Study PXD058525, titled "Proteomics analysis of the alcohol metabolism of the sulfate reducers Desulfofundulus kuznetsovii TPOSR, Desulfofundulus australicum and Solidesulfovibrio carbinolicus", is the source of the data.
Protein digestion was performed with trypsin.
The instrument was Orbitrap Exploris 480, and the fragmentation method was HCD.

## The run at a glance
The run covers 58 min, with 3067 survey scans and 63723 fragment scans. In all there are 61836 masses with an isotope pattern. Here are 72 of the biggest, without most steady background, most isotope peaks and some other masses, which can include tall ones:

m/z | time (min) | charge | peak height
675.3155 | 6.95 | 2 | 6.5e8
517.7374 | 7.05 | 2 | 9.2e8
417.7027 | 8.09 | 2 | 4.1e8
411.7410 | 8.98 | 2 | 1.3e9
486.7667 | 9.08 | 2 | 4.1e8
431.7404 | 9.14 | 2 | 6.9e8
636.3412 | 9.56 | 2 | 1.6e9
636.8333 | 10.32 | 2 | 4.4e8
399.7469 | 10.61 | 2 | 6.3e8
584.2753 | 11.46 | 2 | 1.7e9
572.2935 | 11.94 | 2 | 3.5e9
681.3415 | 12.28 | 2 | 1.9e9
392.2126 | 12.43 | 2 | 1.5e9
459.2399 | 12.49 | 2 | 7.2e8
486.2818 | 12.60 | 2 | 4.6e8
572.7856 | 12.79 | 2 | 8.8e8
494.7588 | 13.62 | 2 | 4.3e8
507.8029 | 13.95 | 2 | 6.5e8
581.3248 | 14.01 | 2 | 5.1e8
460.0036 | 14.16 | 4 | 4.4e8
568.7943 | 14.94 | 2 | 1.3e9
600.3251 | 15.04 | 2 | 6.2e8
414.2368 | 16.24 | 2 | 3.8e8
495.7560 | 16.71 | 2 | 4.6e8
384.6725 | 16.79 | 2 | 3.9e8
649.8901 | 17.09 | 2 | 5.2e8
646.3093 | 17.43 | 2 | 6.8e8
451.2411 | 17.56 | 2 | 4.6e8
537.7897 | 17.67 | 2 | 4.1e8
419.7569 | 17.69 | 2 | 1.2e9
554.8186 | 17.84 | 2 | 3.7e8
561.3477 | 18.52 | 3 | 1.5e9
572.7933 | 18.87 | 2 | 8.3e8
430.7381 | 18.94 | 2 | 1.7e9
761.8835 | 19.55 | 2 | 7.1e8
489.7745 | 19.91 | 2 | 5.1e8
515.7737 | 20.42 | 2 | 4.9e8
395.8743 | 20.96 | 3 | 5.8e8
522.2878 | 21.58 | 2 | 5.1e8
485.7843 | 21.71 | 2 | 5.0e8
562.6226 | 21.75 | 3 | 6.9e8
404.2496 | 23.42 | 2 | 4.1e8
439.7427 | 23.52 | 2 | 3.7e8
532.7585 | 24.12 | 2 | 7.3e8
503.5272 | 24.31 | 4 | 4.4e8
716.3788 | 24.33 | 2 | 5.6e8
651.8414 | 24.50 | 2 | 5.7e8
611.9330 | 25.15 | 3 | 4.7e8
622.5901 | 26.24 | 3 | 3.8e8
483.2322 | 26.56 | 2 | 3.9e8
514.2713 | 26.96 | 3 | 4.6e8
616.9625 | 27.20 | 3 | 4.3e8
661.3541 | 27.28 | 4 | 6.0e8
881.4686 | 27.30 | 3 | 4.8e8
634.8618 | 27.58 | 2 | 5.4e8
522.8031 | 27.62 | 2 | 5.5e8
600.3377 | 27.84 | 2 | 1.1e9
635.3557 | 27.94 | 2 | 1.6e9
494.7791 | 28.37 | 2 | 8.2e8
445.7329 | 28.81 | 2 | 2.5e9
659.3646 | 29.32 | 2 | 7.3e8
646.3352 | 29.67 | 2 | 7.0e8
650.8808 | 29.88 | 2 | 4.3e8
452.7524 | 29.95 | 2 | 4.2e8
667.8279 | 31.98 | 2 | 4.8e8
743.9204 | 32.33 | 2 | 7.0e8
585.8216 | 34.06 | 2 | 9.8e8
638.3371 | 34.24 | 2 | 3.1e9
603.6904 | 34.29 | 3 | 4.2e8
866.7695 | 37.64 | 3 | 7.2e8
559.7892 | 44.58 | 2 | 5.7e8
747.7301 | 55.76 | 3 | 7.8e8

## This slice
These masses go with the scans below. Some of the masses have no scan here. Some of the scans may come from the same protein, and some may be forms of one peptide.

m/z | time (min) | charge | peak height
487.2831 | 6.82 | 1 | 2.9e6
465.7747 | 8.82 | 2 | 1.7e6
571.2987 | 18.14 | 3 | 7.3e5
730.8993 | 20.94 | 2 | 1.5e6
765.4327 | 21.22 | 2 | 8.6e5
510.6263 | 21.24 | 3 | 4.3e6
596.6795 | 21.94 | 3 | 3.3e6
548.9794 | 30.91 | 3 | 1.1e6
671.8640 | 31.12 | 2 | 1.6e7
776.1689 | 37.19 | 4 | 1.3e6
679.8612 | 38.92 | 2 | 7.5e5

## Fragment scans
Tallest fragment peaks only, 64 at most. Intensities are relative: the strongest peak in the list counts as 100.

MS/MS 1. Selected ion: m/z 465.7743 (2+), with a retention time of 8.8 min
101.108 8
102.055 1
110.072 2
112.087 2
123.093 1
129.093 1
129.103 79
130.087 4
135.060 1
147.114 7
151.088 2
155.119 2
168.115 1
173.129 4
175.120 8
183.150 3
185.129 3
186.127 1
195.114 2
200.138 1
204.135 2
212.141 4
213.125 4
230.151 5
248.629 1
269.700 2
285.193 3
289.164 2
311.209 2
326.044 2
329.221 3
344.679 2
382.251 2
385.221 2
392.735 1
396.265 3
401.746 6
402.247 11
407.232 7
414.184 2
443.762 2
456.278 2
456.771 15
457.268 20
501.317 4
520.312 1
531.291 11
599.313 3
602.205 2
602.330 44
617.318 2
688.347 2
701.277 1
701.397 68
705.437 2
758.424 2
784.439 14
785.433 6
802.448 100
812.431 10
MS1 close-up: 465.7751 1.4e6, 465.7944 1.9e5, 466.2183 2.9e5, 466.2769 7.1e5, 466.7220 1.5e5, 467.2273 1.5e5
Candidate: KTVAEINR (0.99)
Protein: Homocysteine biosynthesis enzyme sulfur-incorporation domain-containing protein (C3Y92_19940, A0A4P6HRB6, Solidesulfovibrio carbinolicus)
Marked peaks:
101.108 8 a1
102.055 1 imm. E
110.072 2 none
112.087 2 imm. R-NH3
123.093 1 none
129.093 1 none
129.103 79 none
130.087 4 none
135.060 1 none
147.114 7 none
151.088 2 none
155.119 2 none
168.115 1 none
173.129 4 none
175.120 8 y1
183.150 3 none
185.129 3 none
186.127 1 none
195.114 2 none
200.138 1 none
204.135 2 none
212.141 4 b2-H2O
213.125 4 b2-NH3
230.151 5 b2
248.629 1 none
269.700 2 none
285.193 3 none
289.164 2 y2
311.209 2 b3-H2O
326.044 2 none
329.221 3 b3
344.679 2 none
382.251 2 b4-H2O
385.221 2 y3-NH3
392.735 1 none
396.265 3 none
401.746 6 none
402.247 11 y3
407.232 7 none
414.184 2 none
443.762 2 none
456.278 2 none
456.771 15 prec-H2O(2+)
457.268 20 prec-NH3(2+)
501.317 4 none
520.312 1 none
531.291 11 y4
599.313 3 none
602.205 2 none
602.330 44 y5
617.318 2 none
688.347 2 none
701.277 1 none
701.397 68 y6
705.437 2 none
758.424 2 none
784.439 14 y7-H2O
785.433 6 none
802.448 100 y7
812.431 10 none

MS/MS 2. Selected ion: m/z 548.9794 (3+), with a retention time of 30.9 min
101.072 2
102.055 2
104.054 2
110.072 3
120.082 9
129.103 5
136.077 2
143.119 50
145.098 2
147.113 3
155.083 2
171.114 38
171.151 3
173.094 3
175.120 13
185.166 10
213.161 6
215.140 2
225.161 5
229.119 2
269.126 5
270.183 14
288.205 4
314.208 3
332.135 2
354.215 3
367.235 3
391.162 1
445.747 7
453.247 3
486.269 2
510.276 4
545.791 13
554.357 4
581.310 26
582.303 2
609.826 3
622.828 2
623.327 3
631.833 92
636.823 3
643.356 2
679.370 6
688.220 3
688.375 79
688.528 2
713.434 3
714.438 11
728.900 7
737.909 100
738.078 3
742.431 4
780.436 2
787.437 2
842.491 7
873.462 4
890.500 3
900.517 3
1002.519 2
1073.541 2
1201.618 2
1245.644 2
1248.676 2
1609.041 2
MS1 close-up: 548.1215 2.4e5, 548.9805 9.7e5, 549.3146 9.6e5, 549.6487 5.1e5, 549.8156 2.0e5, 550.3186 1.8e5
Candidate: AVVLTAAEMVETVRR (0.99)
Protein: Homocysteine biosynthesis enzyme sulfur-incorporation domain-containing protein (C3Y92_19940, A0A4P6HRB6, Solidesulfovibrio carbinolicus)
Marked peaks:
101.072 2 none
102.055 2 imm. E
104.054 2 imm. M
110.072 3 none
120.082 9 none
129.103 5 none
136.077 2 none
143.119 50 a2
145.098 2 internal-TA-CO
147.113 3 none
155.083 2 internal-TA-H2O
171.114 38 b2
171.151 3 none
173.094 3 internal-TA
175.120 13 y1
185.166 10 internal-VL-CO
213.161 6 internal-VL
215.140 2 internal-LT
225.161 5 none
229.119 2 internal-VE
269.126 5 none
270.183 14 b3
288.205 4 none
314.208 3 internal-VLT
332.135 2 none
354.215 3 none
367.235 3 none
391.162 1 none
445.747 7 y7(2+)
453.247 3 none
486.269 2 internal-ETVR
510.276 4 y8(2+)
545.791 13 y9(2+)
554.357 4 none
581.310 26 y10(2+)
582.303 2 none
609.826 3 none
622.828 2 y11-H2O(2+)
623.327 3 y11-H2O(2+) isotope
631.833 92 y11(2+)
636.823 3 none
643.356 2 y5-NH3
679.370 6 y12-H2O(2+)
688.220 3 none
688.375 79 y12(2+)
688.528 2 none
713.434 3 none
714.438 11 none
728.900 7 y13-H2O(2+)
737.909 100 y13(2+)
738.078 3 none
742.431 4 y6-NH3
780.436 2 none
787.437 2 y14(2+)
842.491 7 none
873.462 4 y7-NH3
890.500 3 y7
900.517 3 none
1002.519 2 y8-NH3
1073.541 2 y9-NH3
1201.618 2 none
1245.644 2 y11-NH3
1248.676 2 none
1609.041 2 none

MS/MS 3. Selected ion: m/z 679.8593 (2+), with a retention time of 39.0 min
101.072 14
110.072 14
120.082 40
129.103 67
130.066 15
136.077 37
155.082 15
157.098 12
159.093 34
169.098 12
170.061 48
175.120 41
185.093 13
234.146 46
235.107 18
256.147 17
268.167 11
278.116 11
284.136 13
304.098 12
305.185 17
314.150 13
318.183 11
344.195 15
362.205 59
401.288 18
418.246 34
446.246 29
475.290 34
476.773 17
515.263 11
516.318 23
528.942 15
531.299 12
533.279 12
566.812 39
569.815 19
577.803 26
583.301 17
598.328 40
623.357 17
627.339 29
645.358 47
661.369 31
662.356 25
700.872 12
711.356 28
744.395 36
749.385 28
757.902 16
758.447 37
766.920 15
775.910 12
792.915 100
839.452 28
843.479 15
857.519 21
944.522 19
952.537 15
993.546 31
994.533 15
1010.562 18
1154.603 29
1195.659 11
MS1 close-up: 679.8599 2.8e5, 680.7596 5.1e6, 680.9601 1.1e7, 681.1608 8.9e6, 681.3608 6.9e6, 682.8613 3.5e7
Candidate: YGGAH[Oxidation]VIEDLLR (0.90)
Protein: Homocysteine biosynthesis enzyme sulfur-incorporation domain-containing protein (C3Y92_19940, A0A4P6HRB6, Solidesulfovibrio carbinolicus)
Marked peaks:
101.072 14 none
110.072 14 imm. H
120.082 40 none
129.103 67 none
130.066 15 none
136.077 37 imm. Y
155.082 15 none
157.098 12 none
159.093 34 none
169.098 12 none
170.061 48 none
175.120 41 y1
185.093 13 none
234.146 46 none
235.107 18 none
256.147 17 none
268.167 11 none
278.116 11 b3
284.136 13 none
304.098 12 none
305.185 17 none
314.150 13 none
318.183 11 none
344.195 15 none
362.205 59 none
401.288 18 y3
418.246 34 none
446.246 29 none
475.290 34 none
476.773 17 none
515.263 11 none
516.318 23 y4
528.942 15 none
531.299 12 none
533.279 12 none
566.812 39 none
569.815 19 y10(2+)
577.803 26 none
583.301 17 none
598.328 40 y11(2+)
623.357 17 none
627.339 29 y5-H2O
645.358 47 y5
661.369 31 none
662.356 25 none
700.872 12 none
711.356 28 none
744.395 36 none
749.385 28 none
757.902 16 none
758.447 37 y6
766.920 15 none
775.910 12 none
792.915 100 none
839.452 28 none
843.479 15 none
857.519 21 y7
944.522 19 none
952.537 15 none
993.546 31 y8-NH3
994.533 15 none
1010.562 18 y8
1154.603 29 none
1195.659 11 y11

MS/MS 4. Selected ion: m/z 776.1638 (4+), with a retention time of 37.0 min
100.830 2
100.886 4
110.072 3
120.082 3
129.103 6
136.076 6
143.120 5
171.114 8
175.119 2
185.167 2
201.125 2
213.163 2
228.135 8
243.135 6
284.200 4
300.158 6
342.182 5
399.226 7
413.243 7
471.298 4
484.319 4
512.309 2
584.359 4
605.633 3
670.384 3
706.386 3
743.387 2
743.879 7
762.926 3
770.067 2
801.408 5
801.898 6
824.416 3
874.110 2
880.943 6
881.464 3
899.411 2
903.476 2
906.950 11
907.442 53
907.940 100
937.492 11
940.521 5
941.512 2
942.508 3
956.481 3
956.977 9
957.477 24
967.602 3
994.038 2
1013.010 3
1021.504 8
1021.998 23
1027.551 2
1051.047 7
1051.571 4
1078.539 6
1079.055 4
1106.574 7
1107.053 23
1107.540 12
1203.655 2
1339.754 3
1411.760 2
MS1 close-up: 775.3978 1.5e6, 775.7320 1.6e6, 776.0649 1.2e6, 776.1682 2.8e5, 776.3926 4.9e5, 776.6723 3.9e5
Candidate: LNNVPAHAGLAAVDAYIGATELPKEDPLNK (0.90)
Protein: Homocysteine biosynthesis enzyme sulfur-incorporation domain-containing protein (C3Y92_19940, A0A4P6HRB6, Solidesulfovibrio carbinolicus)
Marked peaks:
100.830 2 none
100.886 4 none
110.072 3 imm. H
120.082 3 none
129.103 6 y1-H2O
136.076 6 imm. Y
143.120 5 none
171.114 8 none
175.119 2 none
185.167 2 none
201.125 2 none
213.163 2 none
228.135 8 b2
243.135 6 none
284.200 4 none
300.158 6 none
342.182 5 b3
399.226 7 none
413.243 7 none
471.298 4 y4
484.319 4 none
512.309 2 none
584.359 4 none
605.633 3 none
670.384 3 none
706.386 3 y13(2+)
743.387 2 none
743.879 7 none
762.926 3 y14(2+)
770.067 2 none
801.408 5 none
801.898 6 none
824.416 3 none
874.110 2 none
880.943 6 none
881.464 3 none
899.411 2 none
903.476 2 none
906.950 11 none
907.442 53 none
907.940 100 none
937.492 11 y17(2+)
940.521 5 y8
941.512 2 none
942.508 3 none
956.481 3 none
956.977 9 none
957.477 24 none
967.602 3 none
994.038 2 none
1013.010 3 none
1021.504 8 none
1021.998 23 none
1027.551 2 none
1051.047 7 none
1051.571 4 none
1078.539 6 none
1079.055 4 none
1106.574 7 none
1107.053 23 none
1107.540 12 none
1203.655 2 none
1339.754 3 none
1411.760 2 y13

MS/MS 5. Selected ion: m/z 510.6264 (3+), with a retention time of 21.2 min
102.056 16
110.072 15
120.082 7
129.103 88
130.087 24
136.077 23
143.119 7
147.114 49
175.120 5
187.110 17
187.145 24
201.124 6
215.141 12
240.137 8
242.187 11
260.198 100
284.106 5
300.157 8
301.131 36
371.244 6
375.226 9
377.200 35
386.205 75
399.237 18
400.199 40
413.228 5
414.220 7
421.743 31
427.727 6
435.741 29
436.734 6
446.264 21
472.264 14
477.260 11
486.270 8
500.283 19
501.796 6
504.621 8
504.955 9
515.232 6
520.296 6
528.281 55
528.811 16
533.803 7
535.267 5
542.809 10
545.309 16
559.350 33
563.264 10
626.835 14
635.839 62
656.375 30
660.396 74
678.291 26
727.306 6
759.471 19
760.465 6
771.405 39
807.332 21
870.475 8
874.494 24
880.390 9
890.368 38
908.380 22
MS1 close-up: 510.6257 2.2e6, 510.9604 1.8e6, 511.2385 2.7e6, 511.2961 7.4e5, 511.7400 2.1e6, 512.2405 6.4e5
Candidate: RELEKDVTLADLK (0.99)
Protein: Homocysteine biosynthesis enzyme sulfur-incorporation domain-containing protein (C3Y92_19940, A0A4P6HRB6, Solidesulfovibrio carbinolicus)
Marked peaks:
102.056 16 imm. E
110.072 15 none
120.082 7 none
129.103 88 y1-H2O
130.087 24 y1-NH3
136.077 23 none
143.119 7 none
147.114 49 y1
175.120 5 none
187.110 17 none
187.145 24 internal-TL-CO
201.124 6 internal-VT
215.141 12 internal-TL
240.137 8 none
242.187 11 y2-H2O
260.198 100 y2
284.106 5 none
300.157 8 internal-LAD
301.131 36 none
371.244 6 a3
375.226 9 y3
377.200 35 b6-H2O(2+)
386.205 75 b6(2+)
399.237 18 b3
400.199 40 none
413.228 5 none
414.220 7 none
421.743 31 none
427.727 6 none
435.741 29 b7(2+)
436.734 6 none
446.264 21 y4
472.264 14 none
477.260 11 b8-H2O(2+)
486.270 8 b8(2+)
500.283 19 a4
501.796 6 y9(2+)
504.621 8 prec-H2O(3+)
504.955 9 prec-NH3(3+)
515.232 6 none
520.296 6 none
528.281 55 b4
528.811 16 none
533.803 7 b9-H2O(2+)
535.267 5 none
542.809 10 b9(2+)
545.309 16 none
559.350 33 y5
563.264 10 none
626.835 14 b11-H2O(2+)
635.839 62 b11(2+)
656.375 30 b5
660.396 74 y6
678.291 26 none
727.306 6 none
759.471 19 y7
760.465 6 none
771.405 39 b6
807.332 21 none
870.475 8 b7
874.494 24 y8
880.390 9 none
890.368 38 none
908.380 22 none

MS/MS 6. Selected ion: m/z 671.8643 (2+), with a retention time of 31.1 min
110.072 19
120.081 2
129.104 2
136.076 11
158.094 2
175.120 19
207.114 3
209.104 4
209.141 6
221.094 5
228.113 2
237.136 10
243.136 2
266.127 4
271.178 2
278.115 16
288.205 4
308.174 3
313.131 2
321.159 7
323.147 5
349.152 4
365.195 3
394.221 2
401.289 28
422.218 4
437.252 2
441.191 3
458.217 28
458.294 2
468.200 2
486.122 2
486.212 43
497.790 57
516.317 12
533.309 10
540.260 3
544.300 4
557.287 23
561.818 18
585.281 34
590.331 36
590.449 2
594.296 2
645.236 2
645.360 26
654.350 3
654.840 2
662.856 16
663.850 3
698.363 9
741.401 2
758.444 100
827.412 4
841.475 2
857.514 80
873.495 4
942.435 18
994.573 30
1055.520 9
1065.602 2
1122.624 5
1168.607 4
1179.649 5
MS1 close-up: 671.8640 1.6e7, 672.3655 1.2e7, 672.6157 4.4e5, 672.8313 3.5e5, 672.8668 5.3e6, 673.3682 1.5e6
Relative to scan 3, this peptide measures about 15.99 Da lighter. Recurring here: scan 3's b3, y1, y3, y4, y5, y6 and y7. Moved by the same mass, divided by the ion's charge: that scan's y8 to 994.573, y10(2+) to 561.818, y11 to 1179.649, y11(2+) to 590.331.
Candidate: YGGAHVIEDLLR (0.99)
Protein: Homocysteine biosynthesis enzyme sulfur-incorporation domain-containing protein (C3Y92_19940, A0A4P6HRB6, Solidesulfovibrio carbinolicus)
Marked peaks:
110.072 19 imm. H
120.081 2 none
129.104 2 none
136.076 11 imm. Y
158.094 2 y1-NH3
175.120 19 y1
207.114 3 none
209.104 4 internal-AH
209.141 6 internal-HV-CO
221.094 5 b2
228.113 2 none
237.136 10 internal-HV
243.136 2 internal-IE
266.127 4 internal-GAH
271.178 2 y2-NH3
278.115 16 b3
288.205 4 y2
308.174 3 internal-AHV
313.131 2 none
321.159 7 a4
323.147 5 internal-GGAH
349.152 4 b4
365.195 3 internal-GAHV
394.221 2 none
401.289 28 y3
422.218 4 none
437.252 2 none
441.191 3 none
458.217 28 a5
458.294 2 none
468.200 2 b5-H2O
486.122 2 none
486.212 43 b5
497.790 57 y8(2+)
516.317 12 y4
533.309 10 y9(2+)
540.260 3 none
544.300 4 none
557.287 23 a6
561.818 18 y10(2+)
585.281 34 b6
590.331 36 y11(2+)
590.449 2 none
594.296 2 none
645.236 2 none
645.360 26 y5
654.350 3 none
654.840 2 none
662.856 16 prec-H2O(2+)
663.850 3 none
698.363 9 b7
741.401 2 none
758.444 100 y6
827.412 4 b8
841.475 2 none
857.514 80 y7
873.495 4 none
942.435 18 b9
994.573 30 y8
1055.520 9 b10
1065.602 2 y9
1122.624 5 y10
1168.607 4 b11
1179.649 5 y11

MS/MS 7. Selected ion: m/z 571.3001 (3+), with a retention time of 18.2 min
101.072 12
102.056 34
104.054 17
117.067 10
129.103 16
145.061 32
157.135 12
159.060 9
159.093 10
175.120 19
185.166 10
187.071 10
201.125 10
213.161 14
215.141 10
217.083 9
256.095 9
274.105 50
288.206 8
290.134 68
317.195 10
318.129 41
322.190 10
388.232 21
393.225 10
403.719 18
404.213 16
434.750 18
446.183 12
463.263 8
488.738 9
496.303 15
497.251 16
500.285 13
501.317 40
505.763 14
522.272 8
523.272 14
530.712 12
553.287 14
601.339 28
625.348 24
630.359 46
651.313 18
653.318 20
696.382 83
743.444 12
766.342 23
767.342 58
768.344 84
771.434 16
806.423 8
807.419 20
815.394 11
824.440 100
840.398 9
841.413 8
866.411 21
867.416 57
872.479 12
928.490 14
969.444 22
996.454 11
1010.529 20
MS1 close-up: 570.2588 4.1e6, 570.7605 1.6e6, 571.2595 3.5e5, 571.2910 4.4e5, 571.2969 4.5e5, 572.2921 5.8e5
Candidate: GRNPQTGEEIEIAAAR (0.90)
Protein: DNA-binding protein HU-beta (SAMN02745218_00096, A0A1M4SEF2, Desulfofundulus australicus)
Marked peaks:
101.072 12 imm. Q
102.056 34 imm. E
104.054 17 none
117.067 10 none
129.103 16 none
145.061 32 none
157.135 12 none
159.060 9 none
159.093 10 none
175.120 19 y1
185.166 10 none
187.071 10 none
201.125 10 none
213.161 14 none
215.141 10 none
217.083 9 none
256.095 9 none
274.105 50 none
288.206 8 none
290.134 68 none
317.195 10 y3
318.129 41 none
322.190 10 none
388.232 21 y4
393.225 10 none
403.719 18 none
404.213 16 none
434.750 18 none
446.183 12 none
463.263 8 none
488.738 9 none
496.303 15 none
497.251 16 none
500.285 13 none
501.317 40 y5
505.763 14 none
522.272 8 none
523.272 14 none
530.712 12 none
553.287 14 b5
601.339 28 none
625.348 24 none
630.359 46 y6
651.313 18 none
653.318 20 none
696.382 83 none
743.444 12 y7
766.342 23 none
767.342 58 none
768.344 84 none
771.434 16 none
806.423 8 none
807.419 20 none
815.394 11 none
824.440 100 none
840.398 9 b8
841.413 8 none
866.411 21 none
867.416 57 none
872.479 12 none
928.490 14 none
969.444 22 b9
996.454 11 none
1010.529 20 none
Looks chimeric with: SGEVDEEAFR/2 at m/z 569.75, with b2 145.061, b3 274.105, y2 322.190, y3 393.225, y4 522.272, y5 651.313, y6 766.342

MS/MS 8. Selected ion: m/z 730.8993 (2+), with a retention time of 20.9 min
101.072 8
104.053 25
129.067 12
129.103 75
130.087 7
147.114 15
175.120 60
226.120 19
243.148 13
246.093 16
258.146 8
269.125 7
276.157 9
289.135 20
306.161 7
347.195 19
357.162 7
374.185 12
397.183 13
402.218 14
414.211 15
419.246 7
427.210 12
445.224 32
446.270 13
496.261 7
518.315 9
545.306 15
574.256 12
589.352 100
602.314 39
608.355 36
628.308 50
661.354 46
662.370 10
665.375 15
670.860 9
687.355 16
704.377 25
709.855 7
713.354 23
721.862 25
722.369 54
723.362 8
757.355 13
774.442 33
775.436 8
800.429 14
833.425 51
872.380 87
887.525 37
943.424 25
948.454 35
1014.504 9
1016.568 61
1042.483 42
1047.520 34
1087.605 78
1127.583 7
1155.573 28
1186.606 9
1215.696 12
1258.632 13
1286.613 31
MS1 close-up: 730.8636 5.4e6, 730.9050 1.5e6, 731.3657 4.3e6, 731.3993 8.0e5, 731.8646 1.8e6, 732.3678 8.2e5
Candidate: MNKAELISQVAEK (0.99)
Protein: DNA-binding protein HU-beta (SAMN02745218_00096, A0A1M4SEF2, Desulfofundulus australicus)
Marked peaks:
101.072 8 imm. Q
104.053 25 imm. M
129.067 12 none
129.103 75 y1-H2O
130.087 7 y1-NH3
147.114 15 y1
175.120 60 none
226.120 19 none
243.148 13 none
246.093 16 b2
258.146 8 y2-H2O
269.125 7 none
276.157 9 y2
289.135 20 none
306.161 7 none
347.195 19 y3
357.162 7 b3-NH3
374.185 12 b3
397.183 13 none
402.218 14 none
414.211 15 none
419.246 7 none
427.210 12 b4-H2O
445.224 32 b4
446.270 13 none
496.261 7 none
518.315 9 none
545.306 15 none
574.256 12 none
589.352 100 none
602.314 39 none
608.355 36 y11(2+)
628.308 50 none
661.354 46 y6
662.370 10 none
665.375 15 y12(2+)
670.860 9 none
687.355 16 b6
704.377 25 none
709.855 7 none
713.354 23 none
721.862 25 none
722.369 54 none
723.362 8 none
757.355 13 none
774.442 33 y7
775.436 8 none
800.429 14 b7
833.425 51 none
872.380 87 none
887.525 37 y8
943.424 25 none
948.454 35 none
1014.504 9 none
1016.568 61 y9
1042.483 42 none
1047.520 34 none
1087.605 78 y10
1127.583 7 none
1155.573 28 none
1186.606 9 none
1215.696 12 y11
1258.632 13 none
1286.613 31 none

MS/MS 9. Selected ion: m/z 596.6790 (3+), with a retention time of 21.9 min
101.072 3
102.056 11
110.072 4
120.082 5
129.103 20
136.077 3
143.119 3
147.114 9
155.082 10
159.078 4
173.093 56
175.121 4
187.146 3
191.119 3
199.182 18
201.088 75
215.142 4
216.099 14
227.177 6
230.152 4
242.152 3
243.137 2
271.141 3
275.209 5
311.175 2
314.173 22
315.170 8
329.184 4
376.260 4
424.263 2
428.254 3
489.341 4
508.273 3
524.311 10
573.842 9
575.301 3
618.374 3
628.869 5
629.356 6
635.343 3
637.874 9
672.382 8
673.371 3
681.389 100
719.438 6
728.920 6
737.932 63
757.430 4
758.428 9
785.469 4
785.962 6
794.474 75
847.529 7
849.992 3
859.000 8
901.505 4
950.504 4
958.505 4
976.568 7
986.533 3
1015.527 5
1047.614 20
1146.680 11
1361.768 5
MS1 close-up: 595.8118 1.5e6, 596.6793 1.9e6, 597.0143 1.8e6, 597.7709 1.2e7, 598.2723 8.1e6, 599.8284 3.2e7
Candidate: AELISQVAEKTELTKK (0.99)
Protein: DNA-binding protein HU-beta (SAMN02745218_00096, A0A1M4SEF2, Desulfofundulus australicus)
Marked peaks:
101.072 3 imm. Q
102.056 11 imm. E
110.072 4 none
120.082 5 none
129.103 20 y1-H2O
136.077 3 none
143.119 3 none
147.114 9 y1
155.082 10 none
159.078 4 none
173.093 56 a2
175.121 4 none
187.146 3 internal-LT-CO
191.119 3 none
199.182 18 internal-LI-CO
201.088 75 b2
215.142 4 internal-LT
216.099 14 internal-SQ
227.177 6 internal-LI
230.152 4 internal-KT
242.152 3 none
243.137 2 internal-EL
271.141 3 none
275.209 5 y2
311.175 2 internal-ISQ-H2O
314.173 22 b3
315.170 8 internal-SQV
329.184 4 internal-ISQ
376.260 4 y3
424.263 2 none
428.254 3 internal-ISQV
489.341 4 y4
508.273 3 none
524.311 10 y9(2+)
573.842 9 y10(2+)
575.301 3 none
618.374 3 none
628.869 5 y11-H2O(2+)
629.356 6 y11-NH3(2+)
635.343 3 none
637.874 9 y11(2+)
672.382 8 y12-H2O(2+)
673.371 3 none
681.389 100 y12(2+)
719.438 6 y6
728.920 6 y13-H2O(2+)
737.932 63 y13(2+)
757.430 4 none
758.428 9 none
785.469 4 y14-H2O(2+)
785.962 6 y14-NH3(2+)
794.474 75 y14(2+)
847.529 7 y7
849.992 3 y15-H2O(2+)
859.000 8 y15(2+)
901.505 4 none
950.504 4 none
958.505 4 none
976.568 7 y8
986.533 3 none
1015.527 5 none
1047.614 20 y9
1146.680 11 y10
1361.768 5 y12

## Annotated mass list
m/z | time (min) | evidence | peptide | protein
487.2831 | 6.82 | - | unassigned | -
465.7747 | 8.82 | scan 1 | KTVAEINR | Homocysteine biosynthesis enzyme sulfur-incorporation domain-containing protein (A0A4P6HRB6)
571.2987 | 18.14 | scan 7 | GRNPQTGEEIEIAAAR | DNA-binding protein HU-beta (A0A1M4SEF2)
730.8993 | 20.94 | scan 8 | MNKAELISQVAEK | DNA-binding protein HU-beta (A0A1M4SEF2)
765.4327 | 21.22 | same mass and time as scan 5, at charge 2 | RELEKDVTLADLK | Homocysteine biosynthesis enzyme sulfur-incorporation domain-containing protein (A0A4P6HRB6)
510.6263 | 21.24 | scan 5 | RELEKDVTLADLK | Homocysteine biosynthesis enzyme sulfur-incorporation domain-containing protein (A0A4P6HRB6)
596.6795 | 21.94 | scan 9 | AELISQVAEKTELTKK | DNA-binding protein HU-beta (A0A1M4SEF2)
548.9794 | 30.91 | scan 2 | AVVLTAAEMVETVRR | Homocysteine biosynthesis enzyme sulfur-incorporation domain-containing protein (A0A4P6HRB6)
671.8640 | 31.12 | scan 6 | YGGAHVIEDLLR | Homocysteine biosynthesis enzyme sulfur-incorporation domain-containing protein (A0A4P6HRB6)
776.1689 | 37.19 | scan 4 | LNNVPAHAGLAAVDAYIGATELPKEDPLNK | Homocysteine biosynthesis enzyme sulfur-incorporation domain-containing protein (A0A4P6HRB6)
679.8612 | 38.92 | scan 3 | YGGAH[Oxidation]VIEDLLR | Homocysteine biosynthesis enzyme sulfur-incorporation domain-containing protein (A0A4P6HRB6)

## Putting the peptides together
- Scans 1, 2, 3, 4, 5 and 6: 5 peptides of Homocysteine biosynthesis enzyme sulfur-incorporation domain-containing protein (C3Y92_19940, A0A4P6HRB6, Solidesulfovibrio carbinolicus). These scans cover residues 7-14, 21-35, 79-108, 116-127 and 146-158 of its 388 residues.
- Scans 7, 8 and 9: 3 peptides of DNA-binding protein HU-beta (SAMN02745218_00096, A0A1M4SEF2, Desulfofundulus australicus). These scans cover residues 1-19 and 60-75 of its 92 residues.